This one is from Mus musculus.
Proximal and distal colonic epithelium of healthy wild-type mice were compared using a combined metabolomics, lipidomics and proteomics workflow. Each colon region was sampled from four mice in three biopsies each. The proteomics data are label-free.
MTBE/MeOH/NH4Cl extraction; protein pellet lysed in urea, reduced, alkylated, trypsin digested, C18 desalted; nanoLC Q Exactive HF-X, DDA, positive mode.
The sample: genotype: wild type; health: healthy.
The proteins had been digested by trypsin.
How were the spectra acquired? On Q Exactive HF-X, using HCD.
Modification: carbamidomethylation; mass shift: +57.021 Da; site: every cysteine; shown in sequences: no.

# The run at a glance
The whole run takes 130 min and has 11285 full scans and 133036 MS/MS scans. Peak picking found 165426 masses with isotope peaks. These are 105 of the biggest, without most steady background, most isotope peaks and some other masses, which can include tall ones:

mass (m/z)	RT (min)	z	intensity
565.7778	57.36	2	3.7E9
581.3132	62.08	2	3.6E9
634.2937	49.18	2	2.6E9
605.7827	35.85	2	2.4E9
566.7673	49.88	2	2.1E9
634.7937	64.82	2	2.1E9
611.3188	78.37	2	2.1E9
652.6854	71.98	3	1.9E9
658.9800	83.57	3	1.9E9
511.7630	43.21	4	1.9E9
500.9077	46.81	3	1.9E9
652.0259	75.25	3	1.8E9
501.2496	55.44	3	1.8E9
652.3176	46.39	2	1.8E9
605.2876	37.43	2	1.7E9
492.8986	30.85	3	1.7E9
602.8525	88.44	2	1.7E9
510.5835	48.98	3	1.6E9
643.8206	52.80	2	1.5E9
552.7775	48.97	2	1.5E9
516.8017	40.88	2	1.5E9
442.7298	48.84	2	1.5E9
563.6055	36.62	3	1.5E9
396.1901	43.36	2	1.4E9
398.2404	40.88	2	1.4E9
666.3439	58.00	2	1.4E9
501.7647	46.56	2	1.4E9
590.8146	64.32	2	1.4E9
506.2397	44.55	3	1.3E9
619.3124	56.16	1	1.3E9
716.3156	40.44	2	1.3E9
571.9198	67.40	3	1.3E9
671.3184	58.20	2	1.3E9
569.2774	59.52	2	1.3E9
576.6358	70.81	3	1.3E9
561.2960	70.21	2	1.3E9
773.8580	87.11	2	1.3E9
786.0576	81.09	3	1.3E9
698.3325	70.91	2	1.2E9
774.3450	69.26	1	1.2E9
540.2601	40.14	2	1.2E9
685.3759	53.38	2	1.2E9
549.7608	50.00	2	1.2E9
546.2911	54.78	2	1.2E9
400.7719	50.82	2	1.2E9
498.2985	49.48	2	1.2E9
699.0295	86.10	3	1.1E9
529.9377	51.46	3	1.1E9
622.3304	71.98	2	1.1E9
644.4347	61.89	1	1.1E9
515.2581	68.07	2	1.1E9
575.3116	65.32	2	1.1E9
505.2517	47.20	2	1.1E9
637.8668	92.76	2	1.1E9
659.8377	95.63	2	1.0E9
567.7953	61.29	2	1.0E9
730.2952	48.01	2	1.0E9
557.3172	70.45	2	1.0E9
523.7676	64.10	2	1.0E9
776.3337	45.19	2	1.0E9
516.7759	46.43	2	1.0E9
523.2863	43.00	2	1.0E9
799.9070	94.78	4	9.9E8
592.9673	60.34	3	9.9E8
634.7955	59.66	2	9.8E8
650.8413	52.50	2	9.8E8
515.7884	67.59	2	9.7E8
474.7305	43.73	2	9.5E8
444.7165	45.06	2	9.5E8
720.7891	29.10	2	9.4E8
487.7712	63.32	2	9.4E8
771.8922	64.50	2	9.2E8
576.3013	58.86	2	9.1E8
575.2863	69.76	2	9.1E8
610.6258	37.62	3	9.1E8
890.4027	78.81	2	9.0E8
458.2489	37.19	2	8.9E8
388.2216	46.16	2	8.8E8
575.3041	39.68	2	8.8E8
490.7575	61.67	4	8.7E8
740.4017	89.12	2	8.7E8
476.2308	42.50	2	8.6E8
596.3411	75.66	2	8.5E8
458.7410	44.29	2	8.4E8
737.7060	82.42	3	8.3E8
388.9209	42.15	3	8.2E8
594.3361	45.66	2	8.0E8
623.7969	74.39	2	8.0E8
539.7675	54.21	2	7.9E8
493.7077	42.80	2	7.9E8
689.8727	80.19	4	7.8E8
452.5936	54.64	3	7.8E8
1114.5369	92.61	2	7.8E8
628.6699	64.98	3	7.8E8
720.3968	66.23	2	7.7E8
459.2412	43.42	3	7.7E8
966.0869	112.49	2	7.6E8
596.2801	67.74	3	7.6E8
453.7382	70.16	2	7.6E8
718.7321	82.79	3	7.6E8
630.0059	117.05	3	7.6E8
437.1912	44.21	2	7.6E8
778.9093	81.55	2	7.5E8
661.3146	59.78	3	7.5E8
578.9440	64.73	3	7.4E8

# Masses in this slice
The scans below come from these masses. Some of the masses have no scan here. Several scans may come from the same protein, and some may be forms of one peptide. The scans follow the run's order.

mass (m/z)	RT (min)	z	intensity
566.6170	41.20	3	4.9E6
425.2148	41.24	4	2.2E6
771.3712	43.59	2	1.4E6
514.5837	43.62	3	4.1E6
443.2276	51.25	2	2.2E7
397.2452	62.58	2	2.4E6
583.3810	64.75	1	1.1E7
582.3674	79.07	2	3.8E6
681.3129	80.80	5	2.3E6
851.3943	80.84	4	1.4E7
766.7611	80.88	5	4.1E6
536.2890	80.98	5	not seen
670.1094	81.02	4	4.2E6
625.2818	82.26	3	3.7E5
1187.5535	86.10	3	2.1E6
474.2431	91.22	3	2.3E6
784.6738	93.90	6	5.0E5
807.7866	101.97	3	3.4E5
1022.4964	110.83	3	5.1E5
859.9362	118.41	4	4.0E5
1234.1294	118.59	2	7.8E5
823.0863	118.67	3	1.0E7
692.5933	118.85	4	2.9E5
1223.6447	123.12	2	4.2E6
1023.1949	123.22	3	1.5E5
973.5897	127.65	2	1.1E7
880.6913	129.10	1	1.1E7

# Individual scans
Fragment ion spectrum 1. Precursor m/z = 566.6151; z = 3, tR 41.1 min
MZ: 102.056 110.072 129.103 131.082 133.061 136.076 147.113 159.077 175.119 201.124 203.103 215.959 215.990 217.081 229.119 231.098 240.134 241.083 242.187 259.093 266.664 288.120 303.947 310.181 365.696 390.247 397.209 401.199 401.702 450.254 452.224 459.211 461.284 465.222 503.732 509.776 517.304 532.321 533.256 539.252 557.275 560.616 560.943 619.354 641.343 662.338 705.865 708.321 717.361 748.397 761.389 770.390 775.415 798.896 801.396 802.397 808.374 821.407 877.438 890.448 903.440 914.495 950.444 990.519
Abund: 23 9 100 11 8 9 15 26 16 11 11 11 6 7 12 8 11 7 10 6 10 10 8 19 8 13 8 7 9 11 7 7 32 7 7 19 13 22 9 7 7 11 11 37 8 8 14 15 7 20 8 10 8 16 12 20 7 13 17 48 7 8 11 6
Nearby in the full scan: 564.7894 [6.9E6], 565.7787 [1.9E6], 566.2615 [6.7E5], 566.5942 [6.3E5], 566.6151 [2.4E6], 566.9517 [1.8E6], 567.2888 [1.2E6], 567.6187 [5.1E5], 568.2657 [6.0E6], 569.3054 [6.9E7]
Suggested sequence: TGEEKYIEESAASKR (prob. 0.99)
Peak identities: imm E 102.056; a(2) 131.082; imm Y 136.076; b(2) 159.077; y(1) 175.119; ES internal 217.081; EE-CO internal 231.098; EE-H2O internal 241.083; EE internal 259.093; y(5)^2+ 266.664; b(3) 288.120; y(6)^2+ 310.181; y(7)-H2O^2+ 365.696; y(3) 390.247; IEES internal 459.211; y(4) 461.284; y(5) 532.321; prec-H2O^3+ 560.616; prec-NH3^3+ 560.943; y(6) 619.354; y(11)^2+ 641.343; y(12)^2+ 705.865; b(6) 708.321; y(7) 748.397; y(13)-H2O^2+ 761.389; y(13)^2+ 770.390; y(14)^2+ 798.896; b(7) 821.407; y(8) 877.438; b(8) 950.444; y(9) 990.519

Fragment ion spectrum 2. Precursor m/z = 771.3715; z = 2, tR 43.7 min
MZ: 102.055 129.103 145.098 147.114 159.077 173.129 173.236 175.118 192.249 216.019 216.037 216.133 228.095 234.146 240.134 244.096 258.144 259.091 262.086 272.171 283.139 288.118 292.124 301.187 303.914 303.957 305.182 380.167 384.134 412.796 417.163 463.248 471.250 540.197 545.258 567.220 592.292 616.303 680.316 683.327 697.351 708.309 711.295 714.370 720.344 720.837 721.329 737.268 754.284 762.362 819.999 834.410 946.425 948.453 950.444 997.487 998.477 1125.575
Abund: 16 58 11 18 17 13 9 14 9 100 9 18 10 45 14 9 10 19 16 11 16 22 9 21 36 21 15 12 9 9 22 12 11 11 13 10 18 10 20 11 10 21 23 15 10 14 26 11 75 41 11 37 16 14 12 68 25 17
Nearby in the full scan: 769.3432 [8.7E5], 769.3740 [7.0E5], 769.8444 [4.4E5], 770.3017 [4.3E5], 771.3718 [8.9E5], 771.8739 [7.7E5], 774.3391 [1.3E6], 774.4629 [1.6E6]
Against scan 1, the neutral mass is about 156.10 Da lighter. The peaks in common include scan 1's b(2), b(3), b(6) and b(8). Shifted by that mass: scan 1's y(3) to 234.146 (y(2) here), y(4) to 305.182 (y(3) here), y(6) to 463.248 (y(5) here), y(7) to 592.292 (y(6) here), y(8) to 721.329 (y(7) here).
Suggested sequence: TGEEKYIEESAASK (prob. 0.99)
Peak identities: imm E 102.055; y(1)-H2O 129.103; y(1) 147.114; b(2) 159.077; y(2)-H2O 216.133; y(2) 234.146; b(3) 288.118; y(3) 305.182; b(4) 417.163; y(5) 463.248; b(5) 545.258; y(6) 592.292; y(12)-H2O^2+ 683.327; b(6) 708.309; y(13)^2+ 720.837; y(7) 721.329; prec-H2O^2+ 762.362; y(8) 834.410; b(8) 950.444; y(9) 997.487; y(10) 1125.575

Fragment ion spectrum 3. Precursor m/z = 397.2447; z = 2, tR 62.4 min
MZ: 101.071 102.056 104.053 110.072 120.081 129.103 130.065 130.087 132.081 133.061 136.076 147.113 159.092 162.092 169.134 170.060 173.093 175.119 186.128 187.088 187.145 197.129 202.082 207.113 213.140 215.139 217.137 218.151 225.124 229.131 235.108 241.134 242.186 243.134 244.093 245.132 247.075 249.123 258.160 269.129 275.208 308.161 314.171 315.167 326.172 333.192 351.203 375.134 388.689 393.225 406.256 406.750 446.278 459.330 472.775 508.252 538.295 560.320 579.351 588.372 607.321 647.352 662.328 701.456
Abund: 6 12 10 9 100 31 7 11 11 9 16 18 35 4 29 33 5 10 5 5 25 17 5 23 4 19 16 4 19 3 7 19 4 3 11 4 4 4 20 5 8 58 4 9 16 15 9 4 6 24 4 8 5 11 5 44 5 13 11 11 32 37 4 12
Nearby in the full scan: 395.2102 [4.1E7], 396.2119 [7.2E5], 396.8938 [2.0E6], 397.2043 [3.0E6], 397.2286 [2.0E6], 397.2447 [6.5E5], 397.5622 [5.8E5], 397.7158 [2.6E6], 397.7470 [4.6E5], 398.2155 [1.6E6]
Suggested sequence: TLTFIAK (prob. 0.50) / none of these (prob. 0.50)
Peak identities: imm F 120.081; y(1)-H2O 129.103; y(1)-NH3 130.087; y(1) 147.113; a(2) 187.145; b(2)-H2O 197.129; b(2) 215.139; y(2) 218.151; y(5) 579.351

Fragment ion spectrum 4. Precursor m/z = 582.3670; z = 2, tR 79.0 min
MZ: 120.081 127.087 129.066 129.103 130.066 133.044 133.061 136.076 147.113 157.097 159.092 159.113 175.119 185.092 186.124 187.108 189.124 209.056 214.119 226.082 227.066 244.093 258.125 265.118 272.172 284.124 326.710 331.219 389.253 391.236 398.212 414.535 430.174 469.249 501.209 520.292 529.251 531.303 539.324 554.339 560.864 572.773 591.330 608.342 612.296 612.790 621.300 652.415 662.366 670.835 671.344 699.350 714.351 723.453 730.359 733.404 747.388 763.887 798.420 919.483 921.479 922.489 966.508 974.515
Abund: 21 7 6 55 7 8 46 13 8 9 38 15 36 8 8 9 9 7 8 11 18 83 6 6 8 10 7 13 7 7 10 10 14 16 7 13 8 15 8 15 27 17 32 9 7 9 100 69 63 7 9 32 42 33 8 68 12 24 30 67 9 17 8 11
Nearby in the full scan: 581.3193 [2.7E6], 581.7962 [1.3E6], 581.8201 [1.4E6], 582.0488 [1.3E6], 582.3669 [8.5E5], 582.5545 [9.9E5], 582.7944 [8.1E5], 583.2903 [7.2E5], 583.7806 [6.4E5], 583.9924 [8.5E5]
Suggested sequence: LGVLRALFFK (prob. 0.85) / none of these (prob. 0.15)
Peak identities: imm F 120.081; y(1)-H2O 129.103; y(1) 147.113; y(6)^2+ 391.236; y(4) 554.339; y(5)-NH3 608.342
Another precursor seems to contribute: DQWAAAMTLR, charge 2, m/z 581.79; its peaks: y(1) 175.119; b(2) 244.093; y(3) 389.253; b(3) 430.174; b(4) 501.209; y(4) 520.292; y(5) 591.330; y(6) 662.366; y(7) 733.404; y(8) 919.483

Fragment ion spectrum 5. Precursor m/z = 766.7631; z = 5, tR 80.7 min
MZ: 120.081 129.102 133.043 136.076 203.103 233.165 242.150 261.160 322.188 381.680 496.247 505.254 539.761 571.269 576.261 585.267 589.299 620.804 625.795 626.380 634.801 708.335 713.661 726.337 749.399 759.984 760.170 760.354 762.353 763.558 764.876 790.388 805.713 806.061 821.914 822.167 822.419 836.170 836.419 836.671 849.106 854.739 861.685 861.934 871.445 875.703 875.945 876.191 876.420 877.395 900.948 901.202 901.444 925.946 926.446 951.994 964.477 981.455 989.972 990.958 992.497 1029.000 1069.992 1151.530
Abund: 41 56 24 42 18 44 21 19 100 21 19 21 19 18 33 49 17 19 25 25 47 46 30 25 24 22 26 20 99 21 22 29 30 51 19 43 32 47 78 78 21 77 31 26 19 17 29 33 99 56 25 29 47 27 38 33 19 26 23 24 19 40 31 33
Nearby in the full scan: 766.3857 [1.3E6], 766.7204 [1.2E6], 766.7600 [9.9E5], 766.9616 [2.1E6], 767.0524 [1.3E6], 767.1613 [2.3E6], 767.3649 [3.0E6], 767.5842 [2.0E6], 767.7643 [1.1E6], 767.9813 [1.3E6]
Suggested sequence: EGLKHVTEDCVFIYCQVGDKPYWKDPNNDFR (prob. 0.90)
Peak identities: imm F 120.081; imm C(cam) 133.043; imm Y 136.076; FI-CO internal 233.165; FI internal 261.160; y(2) 322.188; y(6)^2+ 381.680; b(9)-H2O^2+ 496.247; b(9)^2+ 505.254; b(10)-H2O^2+ 576.261; b(10)^2+ 585.267; b(11)-H2O^2+ 625.795; b(11)^2+ 634.801; b(12)^2+ 708.335; y(17)^3+ 713.661; y(11)^2+ 726.337; y(6) 762.353; b(13)^2+ 764.876; y(12)^2+ 790.388; y(19)^3+ 805.713; y(20)^3+ 854.739; y(14)^2+ 876.420; y(15)^2+ 925.946; y(15)^2+ isotope 926.446; b(16)-H2O^2+ 981.455; y(16)^2+ 989.972; y(17)^2+ 1069.992; y(18)^2+ 1151.530

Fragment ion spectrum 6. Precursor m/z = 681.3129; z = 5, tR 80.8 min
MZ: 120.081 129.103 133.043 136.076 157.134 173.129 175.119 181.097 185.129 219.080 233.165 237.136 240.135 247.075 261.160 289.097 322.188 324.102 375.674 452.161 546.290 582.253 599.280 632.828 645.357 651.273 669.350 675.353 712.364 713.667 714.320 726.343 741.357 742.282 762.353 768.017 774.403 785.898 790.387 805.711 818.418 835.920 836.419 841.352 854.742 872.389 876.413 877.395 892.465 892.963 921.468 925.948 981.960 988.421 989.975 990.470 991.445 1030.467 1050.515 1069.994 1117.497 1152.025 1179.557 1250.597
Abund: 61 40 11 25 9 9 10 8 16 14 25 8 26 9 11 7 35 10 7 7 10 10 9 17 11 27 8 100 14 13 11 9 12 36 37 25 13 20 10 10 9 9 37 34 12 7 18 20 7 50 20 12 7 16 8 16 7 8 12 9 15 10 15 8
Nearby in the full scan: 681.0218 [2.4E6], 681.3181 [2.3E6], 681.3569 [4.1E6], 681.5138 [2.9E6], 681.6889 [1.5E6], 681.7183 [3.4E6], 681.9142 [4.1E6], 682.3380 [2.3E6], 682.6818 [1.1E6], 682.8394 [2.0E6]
Compared with scan 5, the neutral mass is about 427.25 Da lighter. Shared peaks include scan 5's y(12)^2+, y(14)^2+, y(15)^2+, y(16)^2+, y(17)^2+, y(17)^3+, y(19)^3+ and y(20)^3+.
Suggested sequence: HVTEDCVFIYCQVGDKPYWKDPNNDFR (prob. 0.99)
Peak identities: imm F 120.081; imm C(cam) 133.043; imm Y 136.076; y(1) 175.119; b(2) 237.136; y(2) 322.188; YCQ internal 452.161; b(5) 582.253; y(17)^3+ 713.667; y(11)^2+ 726.343; b(6) 742.282; y(6) 762.353; y(18)^3+ 768.017; y(12)^2+ 790.387; y(19)^3+ 805.711; b(7) 841.352; y(20)^3+ 854.742; y(14)^2+ 876.413; y(15)^2+ 925.948; b(8) 988.421; y(16)^2+ 989.975; y(16)^2+ isotope 990.470; y(17)^2+ 1069.994

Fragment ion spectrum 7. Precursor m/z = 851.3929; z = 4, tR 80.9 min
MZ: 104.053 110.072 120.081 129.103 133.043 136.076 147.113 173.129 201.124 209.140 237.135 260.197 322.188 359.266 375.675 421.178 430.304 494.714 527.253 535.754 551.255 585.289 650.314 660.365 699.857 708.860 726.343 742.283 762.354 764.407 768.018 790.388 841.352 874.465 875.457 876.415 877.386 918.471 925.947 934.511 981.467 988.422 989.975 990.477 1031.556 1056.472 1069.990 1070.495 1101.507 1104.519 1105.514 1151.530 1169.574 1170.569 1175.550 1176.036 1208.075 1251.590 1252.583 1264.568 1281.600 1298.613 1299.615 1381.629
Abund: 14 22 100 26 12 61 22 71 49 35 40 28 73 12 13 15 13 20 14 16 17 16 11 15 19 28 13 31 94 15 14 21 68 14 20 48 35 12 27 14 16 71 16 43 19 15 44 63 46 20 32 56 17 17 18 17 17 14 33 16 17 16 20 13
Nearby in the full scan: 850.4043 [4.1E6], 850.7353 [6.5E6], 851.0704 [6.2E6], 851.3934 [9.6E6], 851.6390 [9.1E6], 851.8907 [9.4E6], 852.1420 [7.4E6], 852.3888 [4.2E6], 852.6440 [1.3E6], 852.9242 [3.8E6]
The same neutral mass as scan 6, in a different charge state and at about the same time. The peaks in common include that scan's y(6), y(11)^2+, y(12)^2+, y(14)^2+, y(15)^2+, y(16)^2+, y(17)^2+ and y(18)^3+.
Suggested sequence: HVTEDCVFIYCQVGDKPYWKDPNNDFR (prob. 0.99)
Peak identities: imm H 110.072; imm F 120.081; imm C(cam) 133.043; imm Y 136.076; a(2) 209.140; b(2) 237.135; y(2) 322.188; b(7)^2+ 421.178; b(8)^2+ 494.714; y(4) 551.255; y(11)^2+ 726.343; b(6) 742.283; y(6) 762.354; y(18)^3+ 768.018; y(12)^2+ 790.388; b(7) 841.352; y(14)^2+ 876.415; y(7) 877.386; y(15)^2+ 925.947; y(16)-NH3^2+ 981.467; b(8) 988.422; y(16)^2+ 989.975; y(17)^2+ 1069.990; y(17)^2+ isotope 1070.495; b(9) 1101.507; y(18)^2+ 1151.530; y(19)^2+ 1208.075; b(10) 1264.568; y(20)^2+ 1281.600
Another precursor seems to contribute: SIVNNGHSFNVEFDDSQDNAVLK, charge 3, m/z 850.40; its peaks: y(1) 147.113; b(2) 201.124; y(2) 260.197; y(3) 359.266; y(4) 430.304; y(8) 874.465; y(10) 1104.519; b(11) 1169.574; y(11) 1251.590; b(12) 1298.613

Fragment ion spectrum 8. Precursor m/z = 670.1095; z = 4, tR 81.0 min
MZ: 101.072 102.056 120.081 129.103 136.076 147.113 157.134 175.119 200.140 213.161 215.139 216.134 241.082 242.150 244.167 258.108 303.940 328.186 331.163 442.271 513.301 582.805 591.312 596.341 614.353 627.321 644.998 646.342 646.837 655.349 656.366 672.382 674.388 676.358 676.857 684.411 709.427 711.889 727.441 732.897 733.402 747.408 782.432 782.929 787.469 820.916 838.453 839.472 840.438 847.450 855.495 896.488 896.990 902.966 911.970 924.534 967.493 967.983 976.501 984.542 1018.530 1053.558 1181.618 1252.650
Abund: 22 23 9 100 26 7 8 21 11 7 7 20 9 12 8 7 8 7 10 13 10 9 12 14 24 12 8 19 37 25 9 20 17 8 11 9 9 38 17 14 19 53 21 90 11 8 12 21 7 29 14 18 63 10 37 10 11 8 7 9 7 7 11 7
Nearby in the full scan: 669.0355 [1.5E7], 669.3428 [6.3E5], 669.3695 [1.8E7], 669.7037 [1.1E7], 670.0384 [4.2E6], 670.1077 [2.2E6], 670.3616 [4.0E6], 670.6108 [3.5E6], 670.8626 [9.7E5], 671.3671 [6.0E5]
Suggested sequence: AKLEATLQEEAAIQQEHLEELKR (prob. 0.99)
Peak identities: imm Q 101.072; imm E 102.056; y(1) 175.119; b(2) 200.140; TL internal 215.139; LQ internal 242.150; QE internal 258.108; b(4) 442.271; b(5) 513.301; y(9)-NH3^2+ 582.805; y(9)^2+ 591.312; b(6)-H2O 596.341; b(6) 614.353; y(10)-H2O^2+ 646.342; y(10)-NH3^2+ 646.837; y(10)^2+ 655.349; y(5)-H2O 656.366; y(5) 674.388; b(13)-NH3^2+ 676.358; b(13)-NH3^2+ isotope 676.857; b(7)-H2O 709.427; y(11)^2+ 711.889; b(7) 727.441; y(12)^2+ 747.408; y(13)^2+ 782.929; y(6) 787.469; y(14)^2+ 847.450; b(8) 855.495; y(15)-H2O^2+ 902.966; y(15)^2+ 911.970; y(7) 924.534; b(9) 984.542; y(8) 1053.558; y(9) 1181.618

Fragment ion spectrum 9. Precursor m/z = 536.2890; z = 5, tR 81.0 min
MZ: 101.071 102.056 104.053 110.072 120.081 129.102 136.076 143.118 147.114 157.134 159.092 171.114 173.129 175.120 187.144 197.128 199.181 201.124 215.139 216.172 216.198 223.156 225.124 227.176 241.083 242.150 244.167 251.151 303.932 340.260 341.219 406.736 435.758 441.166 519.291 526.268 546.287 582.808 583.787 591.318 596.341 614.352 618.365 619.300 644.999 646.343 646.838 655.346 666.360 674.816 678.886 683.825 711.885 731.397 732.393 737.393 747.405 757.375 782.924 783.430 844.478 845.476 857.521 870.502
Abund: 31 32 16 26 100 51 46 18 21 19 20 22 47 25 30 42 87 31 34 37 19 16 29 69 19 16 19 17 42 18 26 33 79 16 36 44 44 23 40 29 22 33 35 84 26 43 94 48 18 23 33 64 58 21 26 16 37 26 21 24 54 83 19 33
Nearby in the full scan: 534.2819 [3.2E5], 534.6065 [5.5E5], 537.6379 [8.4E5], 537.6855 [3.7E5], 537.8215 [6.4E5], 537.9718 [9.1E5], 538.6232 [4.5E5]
The same neutral mass as scan 8, in a different charge state and at about the same time. Shared peaks include scan 8's b(6), y(1), y(9)^2+, y(10)^2+, y(11)^2+, y(12)^2+ and y(13)^2+.
Suggested sequence: AKLEATLQEEAAIQQEHLEELKR (prob. 0.90)
Peak identities: imm Q 101.071; imm E 102.056; imm H 110.072; y(1) 175.120; y(9)-NH3^2+ 582.808; y(9)^2+ 591.318; b(6)-H2O 596.341; b(6) 614.352; y(10)-H2O^2+ 646.343; y(10)-NH3^2+ 646.838; y(10)^2+ 655.346; y(11)^2+ 711.885; y(12)^2+ 747.405; y(13)^2+ 782.924; y(13)^2+ isotope 783.430

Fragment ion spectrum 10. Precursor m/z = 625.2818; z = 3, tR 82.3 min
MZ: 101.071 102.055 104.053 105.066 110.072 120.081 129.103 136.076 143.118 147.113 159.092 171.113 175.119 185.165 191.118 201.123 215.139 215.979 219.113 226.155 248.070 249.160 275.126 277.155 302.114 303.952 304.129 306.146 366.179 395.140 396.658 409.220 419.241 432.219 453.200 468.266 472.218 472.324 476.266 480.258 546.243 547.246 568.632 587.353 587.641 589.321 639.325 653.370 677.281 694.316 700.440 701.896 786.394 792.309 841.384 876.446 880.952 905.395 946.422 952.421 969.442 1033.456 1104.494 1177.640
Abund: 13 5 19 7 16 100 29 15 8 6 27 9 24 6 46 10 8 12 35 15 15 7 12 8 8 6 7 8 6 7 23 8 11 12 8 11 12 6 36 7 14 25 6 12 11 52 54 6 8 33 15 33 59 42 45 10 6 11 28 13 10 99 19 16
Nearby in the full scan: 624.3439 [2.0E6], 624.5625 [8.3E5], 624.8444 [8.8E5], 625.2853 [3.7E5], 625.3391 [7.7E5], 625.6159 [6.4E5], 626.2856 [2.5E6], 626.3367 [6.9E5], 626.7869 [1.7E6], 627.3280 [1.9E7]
Suggested sequence: HHGDVMDLQFFDQER (prob. 0.99)
Peak identities: imm Q 101.071; imm E 102.055; imm M 104.053; imm H 110.072; imm F 120.081; y(1) 175.119; b(2) 275.126; b(7)^2+ 396.658; y(3) 432.219; b(8)^2+ 453.200; b(5) 546.243; y(4) 547.246; b(6) 677.281; y(5) 694.316; b(7) 792.309; y(6) 841.384; b(8) 905.395; y(7)-NH3 952.421; y(7) 969.442; b(9) 1033.456

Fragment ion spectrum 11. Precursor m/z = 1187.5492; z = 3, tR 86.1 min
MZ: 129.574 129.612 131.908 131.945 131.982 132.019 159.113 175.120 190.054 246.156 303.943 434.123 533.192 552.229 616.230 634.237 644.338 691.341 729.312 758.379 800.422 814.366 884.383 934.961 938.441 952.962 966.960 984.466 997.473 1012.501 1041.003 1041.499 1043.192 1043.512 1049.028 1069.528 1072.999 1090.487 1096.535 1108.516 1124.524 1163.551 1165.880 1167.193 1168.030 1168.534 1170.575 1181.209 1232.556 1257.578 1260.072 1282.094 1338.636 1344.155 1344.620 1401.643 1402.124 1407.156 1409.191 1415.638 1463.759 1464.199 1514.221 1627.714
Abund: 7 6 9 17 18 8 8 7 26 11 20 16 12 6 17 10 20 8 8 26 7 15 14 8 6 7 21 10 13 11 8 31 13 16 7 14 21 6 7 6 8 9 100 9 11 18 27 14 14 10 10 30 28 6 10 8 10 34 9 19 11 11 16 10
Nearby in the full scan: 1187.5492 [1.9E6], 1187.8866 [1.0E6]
Suggested sequence: SVGDGETVEFDVVEGEKGAEAAN(+0.98)VTGPDGVPVEGSR (prob. 0.40) / none of these (prob. 0.60)
Peak identities: a(2) 159.113; y(1) 175.120; y(6) 644.338; y(8) 800.422; y(10) 1012.501; y(22)-NH3^2+ 1041.003; y(11) 1069.528; y(24)^2+ 1163.551; y(12) 1170.575; y(27)^2+ 1344.155

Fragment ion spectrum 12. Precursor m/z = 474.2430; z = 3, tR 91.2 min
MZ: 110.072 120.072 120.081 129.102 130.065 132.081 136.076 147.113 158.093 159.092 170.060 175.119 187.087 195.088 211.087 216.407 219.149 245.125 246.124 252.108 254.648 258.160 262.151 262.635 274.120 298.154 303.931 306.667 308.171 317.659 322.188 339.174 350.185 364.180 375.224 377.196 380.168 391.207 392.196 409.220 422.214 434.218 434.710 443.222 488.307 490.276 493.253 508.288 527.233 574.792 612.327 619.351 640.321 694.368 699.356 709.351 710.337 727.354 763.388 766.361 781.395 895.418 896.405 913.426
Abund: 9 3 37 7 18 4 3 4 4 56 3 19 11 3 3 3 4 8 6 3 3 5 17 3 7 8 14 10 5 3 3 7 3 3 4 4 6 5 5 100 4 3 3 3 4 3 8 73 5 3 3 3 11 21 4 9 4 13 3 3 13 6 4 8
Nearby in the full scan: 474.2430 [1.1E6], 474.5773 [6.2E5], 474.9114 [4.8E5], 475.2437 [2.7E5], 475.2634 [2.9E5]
Suggested sequence: LGHNAFSWVFSR (prob. 0.99)
Peak identities: imm H 110.072; imm F 120.081; y(1)-NH3 158.093; imm W 159.092; y(1) 175.119; GH internal 195.088; y(2)-NH3 245.125; SW-CO internal 246.124; HN internal 252.108; y(4)^2+ 254.648; y(2) 262.151; SW internal 274.120; b(3) 308.171; y(5)-NH3^2+ 339.174; b(7)^2+ 364.180; GHNA internal 380.168; y(6)^2+ 391.207; y(3)-NH3 392.196; y(3) 409.220; b(4) 422.214; y(4)-H2O 490.276; b(5) 493.253; y(4) 508.288; a(6) 612.327; b(6) 640.321; y(5) 694.368; a(7) 699.356; b(7) 727.354; y(6)-H2O 763.388; y(6) 781.395; b(8)-H2O 895.418; b(8)-NH3 896.405; b(8) 913.426

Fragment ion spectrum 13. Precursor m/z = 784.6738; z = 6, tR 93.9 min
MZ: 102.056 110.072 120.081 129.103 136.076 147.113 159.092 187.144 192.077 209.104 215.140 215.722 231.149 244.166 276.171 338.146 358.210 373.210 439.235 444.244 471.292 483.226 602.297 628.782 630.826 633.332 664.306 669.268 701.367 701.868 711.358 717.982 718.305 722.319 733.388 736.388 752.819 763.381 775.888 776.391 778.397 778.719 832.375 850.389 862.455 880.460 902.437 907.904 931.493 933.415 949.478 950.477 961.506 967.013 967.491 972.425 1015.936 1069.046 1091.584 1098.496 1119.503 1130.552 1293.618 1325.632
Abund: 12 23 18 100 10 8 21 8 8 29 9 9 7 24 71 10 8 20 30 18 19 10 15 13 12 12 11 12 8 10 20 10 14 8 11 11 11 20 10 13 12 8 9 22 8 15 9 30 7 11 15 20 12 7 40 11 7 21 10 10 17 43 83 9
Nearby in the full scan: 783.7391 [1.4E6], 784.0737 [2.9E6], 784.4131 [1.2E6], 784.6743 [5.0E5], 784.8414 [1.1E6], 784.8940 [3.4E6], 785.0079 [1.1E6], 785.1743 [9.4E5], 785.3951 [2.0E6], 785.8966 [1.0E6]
Suggested sequence: AHEAEMWEVHFHPSNPDHLFTCSEDGSLWHWDASTDAPEK (prob. 0.90)
Peak identities: imm E 102.056; imm H 110.072; imm F 120.081; y(1)-H2O 129.103; y(1) 147.113; imm W 159.092; b(2) 209.104; b(3) 338.146; y(3) 373.210; y(4) 444.244; y(11)^2+ 628.782; b(6) 669.268; b(18)^3+ 717.982; b(12)^2+ 752.819; y(15)^2+ 850.389; y(16)^2+ 907.904; y(9) 933.415; y(17)^2+ 972.425; y(18)^2+ 1015.936; y(10) 1119.503
Another precursor seems to contribute: FKYYSFFDLNPK, charge 2, m/z 784.89; its peaks: y(2) 244.166; b(2) 276.171; y(3) 358.210; b(3) 439.235; y(4) 471.292; b(4) 602.297; y(6) 733.388; y(7) 880.460; y(8) 967.491; b(8) 1098.496; y(9) 1130.552; y(10) 1293.618

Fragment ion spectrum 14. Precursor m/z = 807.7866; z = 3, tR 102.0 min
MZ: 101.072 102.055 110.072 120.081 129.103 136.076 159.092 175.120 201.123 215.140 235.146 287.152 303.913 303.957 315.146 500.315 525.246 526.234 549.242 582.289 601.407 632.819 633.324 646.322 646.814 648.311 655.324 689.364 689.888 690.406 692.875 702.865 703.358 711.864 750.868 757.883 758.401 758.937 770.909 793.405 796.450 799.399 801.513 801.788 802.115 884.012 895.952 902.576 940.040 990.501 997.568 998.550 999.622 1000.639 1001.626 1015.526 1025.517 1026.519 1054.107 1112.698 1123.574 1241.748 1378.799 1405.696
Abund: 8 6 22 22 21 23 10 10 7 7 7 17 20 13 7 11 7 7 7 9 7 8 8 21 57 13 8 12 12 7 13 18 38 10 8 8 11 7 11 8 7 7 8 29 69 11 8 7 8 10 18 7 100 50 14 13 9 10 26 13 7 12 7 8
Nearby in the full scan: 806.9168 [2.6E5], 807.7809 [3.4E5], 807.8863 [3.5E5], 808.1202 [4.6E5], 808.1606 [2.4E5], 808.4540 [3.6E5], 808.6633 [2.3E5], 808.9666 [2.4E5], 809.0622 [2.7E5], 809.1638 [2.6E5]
Suggested sequence: QWLDLHLHHEIPTSLLILSR (prob. 0.99)
Peak identities: a(1) 101.072; imm E 102.055; imm H 110.072; imm W 159.092; y(1) 175.120; SL internal 201.123; a(2) 287.152; b(2) 315.146; y(9)^2+ 500.315; b(4)-H2O 525.246; b(4)-NH3 526.234; b(9)-NH3^2+ 582.289; y(5) 601.407; b(10)-H2O^2+ 646.322; b(10)-NH3^2+ 646.814; b(10)^2+ 655.324; b(11)-H2O^2+ 702.865; b(11)-NH3^2+ 703.358; b(11)^2+ 711.864; b(6) 793.405; y(7) 801.513; prec-H2O^3+ 801.788; prec-NH3^3+ 802.115; y(8) 902.576; y(16)^2+ 940.040; y(17)^2+ 997.568; y(9) 999.622; b(8)-H2O 1025.517; b(8)-NH3 1026.519; y(18)^2+ 1054.107; y(10) 1112.698; y(11) 1241.748; y(12) 1378.799; b(11)-NH3 1405.696

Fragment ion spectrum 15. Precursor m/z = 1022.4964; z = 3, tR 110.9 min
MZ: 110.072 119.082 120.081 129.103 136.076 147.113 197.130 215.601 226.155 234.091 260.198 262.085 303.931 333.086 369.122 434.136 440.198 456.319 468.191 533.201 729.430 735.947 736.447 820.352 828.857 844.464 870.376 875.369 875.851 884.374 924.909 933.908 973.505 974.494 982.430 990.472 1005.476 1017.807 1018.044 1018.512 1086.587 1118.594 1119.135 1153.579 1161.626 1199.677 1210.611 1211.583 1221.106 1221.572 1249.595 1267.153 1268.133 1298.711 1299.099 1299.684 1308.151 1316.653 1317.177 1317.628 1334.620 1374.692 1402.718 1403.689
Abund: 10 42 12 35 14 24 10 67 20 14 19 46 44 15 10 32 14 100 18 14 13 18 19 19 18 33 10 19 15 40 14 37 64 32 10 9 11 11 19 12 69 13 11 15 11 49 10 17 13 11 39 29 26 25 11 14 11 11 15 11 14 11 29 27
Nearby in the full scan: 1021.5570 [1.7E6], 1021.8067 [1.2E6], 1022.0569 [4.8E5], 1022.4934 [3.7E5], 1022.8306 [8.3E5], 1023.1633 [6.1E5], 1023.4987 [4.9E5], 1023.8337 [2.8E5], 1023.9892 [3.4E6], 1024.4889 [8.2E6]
Suggested sequence: TCGDVLDNLRGDCYQVLIEDCIPVLK (prob. 0.99)
Peak identities: y(1)-H2O 129.103; imm Y 136.076; y(1) 147.113; PV internal 197.130; a(2) 234.091; y(2) 260.198; b(2) 262.085; CGD internal 333.086; b(4) 434.136; y(4) 456.319; b(5) 533.201; y(6) 729.430; b(14)^2+ 820.352; y(7) 844.464; b(8) 875.369; b(15)-NH3^2+ 875.851; b(15)^2+ 884.374; b(16)-H2O^2+ 924.909; b(16)^2+ 933.908; y(8) 973.505; y(9) 1086.587; y(10) 1199.677; y(20)^2+ 1210.611; y(21)^2+ 1267.153; y(22)-NH3^2+ 1308.151; y(22)^2+ 1316.653; y(24)^2+ 1402.718

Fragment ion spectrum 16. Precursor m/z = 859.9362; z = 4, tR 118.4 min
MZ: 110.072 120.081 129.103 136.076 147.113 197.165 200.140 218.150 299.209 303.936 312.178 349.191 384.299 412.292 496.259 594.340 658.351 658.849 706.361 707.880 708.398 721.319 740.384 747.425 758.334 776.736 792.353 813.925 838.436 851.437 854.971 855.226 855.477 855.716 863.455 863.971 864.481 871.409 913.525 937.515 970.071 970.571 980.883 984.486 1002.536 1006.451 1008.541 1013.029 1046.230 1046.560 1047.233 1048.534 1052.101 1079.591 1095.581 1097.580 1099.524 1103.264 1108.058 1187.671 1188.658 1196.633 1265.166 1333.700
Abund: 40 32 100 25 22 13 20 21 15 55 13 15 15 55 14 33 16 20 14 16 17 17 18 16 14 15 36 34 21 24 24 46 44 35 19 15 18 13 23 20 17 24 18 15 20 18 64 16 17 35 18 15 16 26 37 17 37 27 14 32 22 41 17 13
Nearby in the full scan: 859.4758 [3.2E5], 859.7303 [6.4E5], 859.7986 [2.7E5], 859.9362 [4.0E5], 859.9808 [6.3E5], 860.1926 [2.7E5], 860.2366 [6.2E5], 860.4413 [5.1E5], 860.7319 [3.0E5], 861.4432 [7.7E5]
Suggested sequence: no reliable match

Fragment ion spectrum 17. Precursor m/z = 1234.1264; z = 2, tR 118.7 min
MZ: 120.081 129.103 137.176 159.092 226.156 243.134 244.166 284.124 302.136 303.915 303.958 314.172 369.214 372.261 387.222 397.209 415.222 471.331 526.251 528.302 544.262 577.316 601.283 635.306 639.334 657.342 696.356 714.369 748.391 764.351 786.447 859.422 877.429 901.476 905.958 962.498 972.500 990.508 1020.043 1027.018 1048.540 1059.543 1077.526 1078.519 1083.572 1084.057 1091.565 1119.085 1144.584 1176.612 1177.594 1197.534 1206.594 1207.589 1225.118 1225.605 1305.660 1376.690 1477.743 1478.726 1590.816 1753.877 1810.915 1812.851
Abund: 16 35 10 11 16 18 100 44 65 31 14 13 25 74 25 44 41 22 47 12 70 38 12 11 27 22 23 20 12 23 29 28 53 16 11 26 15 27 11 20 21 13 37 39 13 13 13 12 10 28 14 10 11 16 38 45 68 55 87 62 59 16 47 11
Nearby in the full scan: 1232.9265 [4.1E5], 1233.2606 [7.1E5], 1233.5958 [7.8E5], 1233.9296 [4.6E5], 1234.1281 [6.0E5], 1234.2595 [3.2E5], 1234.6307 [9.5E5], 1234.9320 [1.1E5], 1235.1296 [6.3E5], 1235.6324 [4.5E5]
Suggested sequence: ETAIELGYLTAEQFDEWVKPK (prob. 0.99)
Peak identities: imm F 120.081; y(1)-H2O 129.103; imm W 159.092; y(2)-H2O 226.156; IE internal 243.134; y(2) 244.166; b(3)-H2O 284.124; b(3) 302.136; AIE internal 314.172; y(3) 372.261; a(4) 387.222; b(4)-H2O 397.209; b(4) 415.222; y(4) 471.331; b(5)-H2O 526.251; b(5) 544.262; b(6)-H2O 639.334; b(6) 657.342; b(7)-H2O 696.356; b(7) 714.369; y(6) 786.447; b(8)-H2O 859.422; b(8) 877.429; y(7) 901.476; y(15)^2+ 905.958; y(16)^2+ 962.498; b(9)-H2O 972.500; b(9) 990.508; y(17)^2+ 1027.018; y(8) 1048.540; y(18)^2+ 1083.572; b(10) 1091.565; y(19)^2+ 1119.085; b(11)-H2O 1144.584; y(9) 1176.612; prec-H2O^2+ 1225.118; prec-NH3^2+ 1225.605; y(10) 1305.660; y(11) 1376.690; y(12) 1477.743; y(13) 1590.816; y(14) 1753.877; y(15) 1810.915

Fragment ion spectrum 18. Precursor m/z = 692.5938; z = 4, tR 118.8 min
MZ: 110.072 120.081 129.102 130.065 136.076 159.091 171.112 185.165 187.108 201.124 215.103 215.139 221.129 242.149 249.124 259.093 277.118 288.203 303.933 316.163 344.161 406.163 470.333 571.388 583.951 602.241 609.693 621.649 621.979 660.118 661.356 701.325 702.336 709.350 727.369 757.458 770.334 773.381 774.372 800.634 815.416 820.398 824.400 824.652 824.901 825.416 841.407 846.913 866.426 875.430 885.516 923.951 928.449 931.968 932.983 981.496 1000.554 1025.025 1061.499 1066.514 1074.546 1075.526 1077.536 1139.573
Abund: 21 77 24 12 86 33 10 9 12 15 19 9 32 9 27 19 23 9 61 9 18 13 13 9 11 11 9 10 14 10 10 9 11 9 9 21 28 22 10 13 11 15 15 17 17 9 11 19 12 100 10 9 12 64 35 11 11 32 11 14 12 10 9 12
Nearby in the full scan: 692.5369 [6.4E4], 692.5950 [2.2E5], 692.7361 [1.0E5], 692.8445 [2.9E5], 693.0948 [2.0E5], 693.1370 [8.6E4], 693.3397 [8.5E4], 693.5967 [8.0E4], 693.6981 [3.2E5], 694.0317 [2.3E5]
Suggested sequence: (+42.01)-ATFEEVSVLGFEEFDKAVKEHEGK (prob. 0.90)
Peak identities: imm H 110.072; imm F 120.081; y(1)-H2O 129.102; a(2) 187.108; b(2) 215.103; b(3)-H2O 344.161; FEE internal 406.163; y(15)^3+ 583.951; b(5)-H2O 602.241; y(16)^3+ 621.649; y(16)^3+ isotope 621.979; b(6)-H2O 701.325; y(6)-H2O 709.350; y(6) 727.369; y(13)^2+ 773.381; y(14)^2+ 846.913; y(15)-H2O^2+ 866.426; y(15)^2+ 875.430; y(16)^2+ 931.968; y(17)^2+ 981.496; y(18)^2+ 1025.025; y(19)^2+ 1074.546; b(10) 1075.526

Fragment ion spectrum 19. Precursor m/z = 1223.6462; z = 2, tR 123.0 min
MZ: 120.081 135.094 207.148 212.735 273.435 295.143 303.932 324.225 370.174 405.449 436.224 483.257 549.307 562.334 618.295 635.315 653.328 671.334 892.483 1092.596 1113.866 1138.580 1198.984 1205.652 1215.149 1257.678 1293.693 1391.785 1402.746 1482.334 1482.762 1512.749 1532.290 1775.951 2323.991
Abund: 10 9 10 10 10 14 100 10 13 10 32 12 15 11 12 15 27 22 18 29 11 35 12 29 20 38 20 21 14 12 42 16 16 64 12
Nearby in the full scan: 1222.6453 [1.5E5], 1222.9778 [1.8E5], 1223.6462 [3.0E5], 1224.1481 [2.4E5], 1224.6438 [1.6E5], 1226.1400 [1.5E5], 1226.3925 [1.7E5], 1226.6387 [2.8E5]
Suggested sequence: LGPSQSTPTGESVISITELISAMK (prob. 0.90)
Peak identities: GPSQ internal 370.174; y(4) 436.224; b(5) 483.257; y(5) 549.307; b(7)-H2O 653.328; b(7) 671.334; y(8) 892.483; y(10) 1092.596; y(13) 1391.785; y(17) 1775.951

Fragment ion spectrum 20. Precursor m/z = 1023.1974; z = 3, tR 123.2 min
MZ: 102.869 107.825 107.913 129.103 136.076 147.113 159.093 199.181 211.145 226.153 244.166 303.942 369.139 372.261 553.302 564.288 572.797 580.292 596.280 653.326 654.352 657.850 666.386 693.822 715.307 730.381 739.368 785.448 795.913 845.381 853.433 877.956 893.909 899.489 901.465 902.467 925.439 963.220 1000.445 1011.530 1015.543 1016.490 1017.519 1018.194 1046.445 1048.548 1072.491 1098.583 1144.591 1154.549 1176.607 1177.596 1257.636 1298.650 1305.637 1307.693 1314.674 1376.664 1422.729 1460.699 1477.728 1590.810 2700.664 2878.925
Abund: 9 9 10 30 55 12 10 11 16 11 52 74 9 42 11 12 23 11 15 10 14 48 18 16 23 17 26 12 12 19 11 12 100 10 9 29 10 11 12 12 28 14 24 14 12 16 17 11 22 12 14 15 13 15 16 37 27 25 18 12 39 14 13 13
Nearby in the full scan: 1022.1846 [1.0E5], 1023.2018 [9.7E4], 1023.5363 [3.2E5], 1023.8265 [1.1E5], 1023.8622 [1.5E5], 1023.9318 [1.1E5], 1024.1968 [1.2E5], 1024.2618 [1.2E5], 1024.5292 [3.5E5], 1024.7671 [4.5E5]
Against scan 17, this peptide measures about 600.33 Da heavier. The peaks in common include scan 17's y(2), y(3), y(7), y(8), y(9), y(10) and y(11). Moved by the same mass: scan 17's b(3) to 902.467 (b(9) here), b(4) to 1015.543 (b(10) here), b(5) to 1144.591 (b(11) here), b(7) to 1314.674 (b(13) here), b(9) to 1590.810 (b(15) here).
Suggested sequence: NGSTLKETAIELGYLTAEQFDEWVKPK (prob. 0.99)
Peak identities: y(1)-H2O 129.103; imm Y 136.076; y(1) 147.113; imm W 159.093; y(2)-H2O 226.153; y(2) 244.166; y(3) 372.261; b(11)-NH3^2+ 564.288; b(11)^2+ 572.797; y(9)-NH3^2+ 580.292; y(10)^2+ 653.326; b(13)^2+ 657.850; b(7) 730.381; b(14)^2+ 739.368; b(15)^2+ 795.913; y(7) 901.465; b(9) 902.467; b(10) 1015.543; prec-NH3^3+ 1017.519; y(8) 1048.548; b(11) 1144.591; y(9) 1176.607; y(10) 1305.637; b(13) 1314.674; y(11) 1376.664; b(14)-NH3 1460.699; b(14) 1477.728; b(15) 1590.810

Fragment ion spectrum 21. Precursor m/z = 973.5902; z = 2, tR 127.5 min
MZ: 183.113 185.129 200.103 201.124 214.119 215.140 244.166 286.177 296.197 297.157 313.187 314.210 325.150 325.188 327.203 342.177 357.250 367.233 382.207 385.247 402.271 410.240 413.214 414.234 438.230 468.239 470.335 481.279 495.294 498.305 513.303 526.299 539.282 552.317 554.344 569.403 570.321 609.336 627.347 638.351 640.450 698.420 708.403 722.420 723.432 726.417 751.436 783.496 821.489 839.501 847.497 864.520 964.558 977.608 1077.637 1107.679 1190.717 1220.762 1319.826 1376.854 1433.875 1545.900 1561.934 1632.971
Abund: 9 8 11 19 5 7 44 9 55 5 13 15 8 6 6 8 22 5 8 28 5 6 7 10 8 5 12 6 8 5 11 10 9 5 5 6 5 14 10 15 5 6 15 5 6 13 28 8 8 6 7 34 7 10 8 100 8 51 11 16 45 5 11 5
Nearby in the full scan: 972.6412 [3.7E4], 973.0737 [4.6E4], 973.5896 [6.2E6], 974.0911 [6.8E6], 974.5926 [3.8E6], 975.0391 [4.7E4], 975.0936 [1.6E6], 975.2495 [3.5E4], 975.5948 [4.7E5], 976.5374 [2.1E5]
Suggested sequence: GIEDVIIKTLISAHPVIK (prob. 0.60) / none of these (prob. 0.40)
Peak identities: y(7) 751.436; y(8)-NH3 847.497; y(8) 864.520; prec-H2O^2+ 964.558; y(9) 977.608; y(12) 1319.826

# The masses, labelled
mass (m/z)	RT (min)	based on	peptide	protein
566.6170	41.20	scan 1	TGEEKYIEESAASKR	Letm1
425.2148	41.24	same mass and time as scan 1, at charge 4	TGEEKYIEESAASKR	Letm1
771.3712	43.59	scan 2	TGEEKYIEESAASK	Letm1
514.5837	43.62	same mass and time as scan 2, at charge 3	TGEEKYIEESAASK	Letm1
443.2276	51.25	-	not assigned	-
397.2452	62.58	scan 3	TLTFIAK (uncertain)	Bspry, if the peptide is right
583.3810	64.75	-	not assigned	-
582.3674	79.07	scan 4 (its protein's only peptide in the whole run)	LGVLRALFFK	Tsc2 (rests on one peptide)
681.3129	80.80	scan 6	HVTEDCVFIYCQVGDKPYWKDPNNDFR	Txndc17
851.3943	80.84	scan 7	HVTEDCVFIYCQVGDKPYWKDPNNDFR	Txndc17
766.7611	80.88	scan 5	EGLKHVTEDCVFIYCQVGDKPYWKDPNNDFR	Txndc17
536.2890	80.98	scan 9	AKLEATLQEEAAIQQEHLEELKR	Letm1
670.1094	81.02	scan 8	AKLEATLQEEAAIQQEHLEELKR	Letm1
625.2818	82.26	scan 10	HHGDVMDLQFFDQER	Nup43
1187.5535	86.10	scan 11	SVGDGETVEFDVVEGEKGAEAAN(+0.98)VTGPDGVPVEGSR (only a guess)	Ybx3, if the peptide is right
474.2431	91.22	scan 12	LGHNAFSWVFSR	Bspry
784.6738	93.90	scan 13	AHEAEMWEVHFHPSNPDHLFTCSEDGSLWHWDASTDAPEK	Nup43
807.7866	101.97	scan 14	QWLDLHLHHEIPTSLLILSR	Letm1
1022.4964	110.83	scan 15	TCGDVLDNLRGDCYQVLIEDCIPVLK	Sms
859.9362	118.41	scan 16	not assigned	-
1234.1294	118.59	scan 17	ETAIELGYLTAEQFDEWVKPK	Fh
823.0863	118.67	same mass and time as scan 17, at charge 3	ETAIELGYLTAEQFDEWVKPK	Fh
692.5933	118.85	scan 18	(+42.01)-ATFEEVSVLGFEEFDKAVKEHEGK	Txndc17
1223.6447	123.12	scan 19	LGPSQSTPTGESVISITELISAMK	Letm1
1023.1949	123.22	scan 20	NGSTLKETAIELGYLTAEQFDEWVKPK	Fh
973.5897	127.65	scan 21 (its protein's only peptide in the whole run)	GIEDVIIKTLISAHPVIK (uncertain)	Ttll6, if the peptide is right (rests on one peptide)
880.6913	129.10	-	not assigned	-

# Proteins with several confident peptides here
- Scans 1, 2, 8, 9, 14 and 19: 5 peptides of Mitochondrial proton/calcium exchanger protein (Letm1, Q9Z2I0). These scans cover residues 399-418, 463-485, 592-606 and 634-657 of its 738 residues.
- Scans 5, 6, 7 and 18: 3 peptides of Thioredoxin domain-containing protein 17 (Txndc17, Q9CQM5). These scans cover residues 2-25 and 55-85 of its 123 residues.
- Scans 10 and 13: 2 peptides of Nucleoporin Nup43 (Nup43, P59235). These scans cover residues 73-87 and 259-298 of its 380 residues.
- Scans 17 and 20: 2 peptides of Fumarate hydratase, mitochondrial (Fh, P97807). These scans cover residues 475-501 of its 507 residues.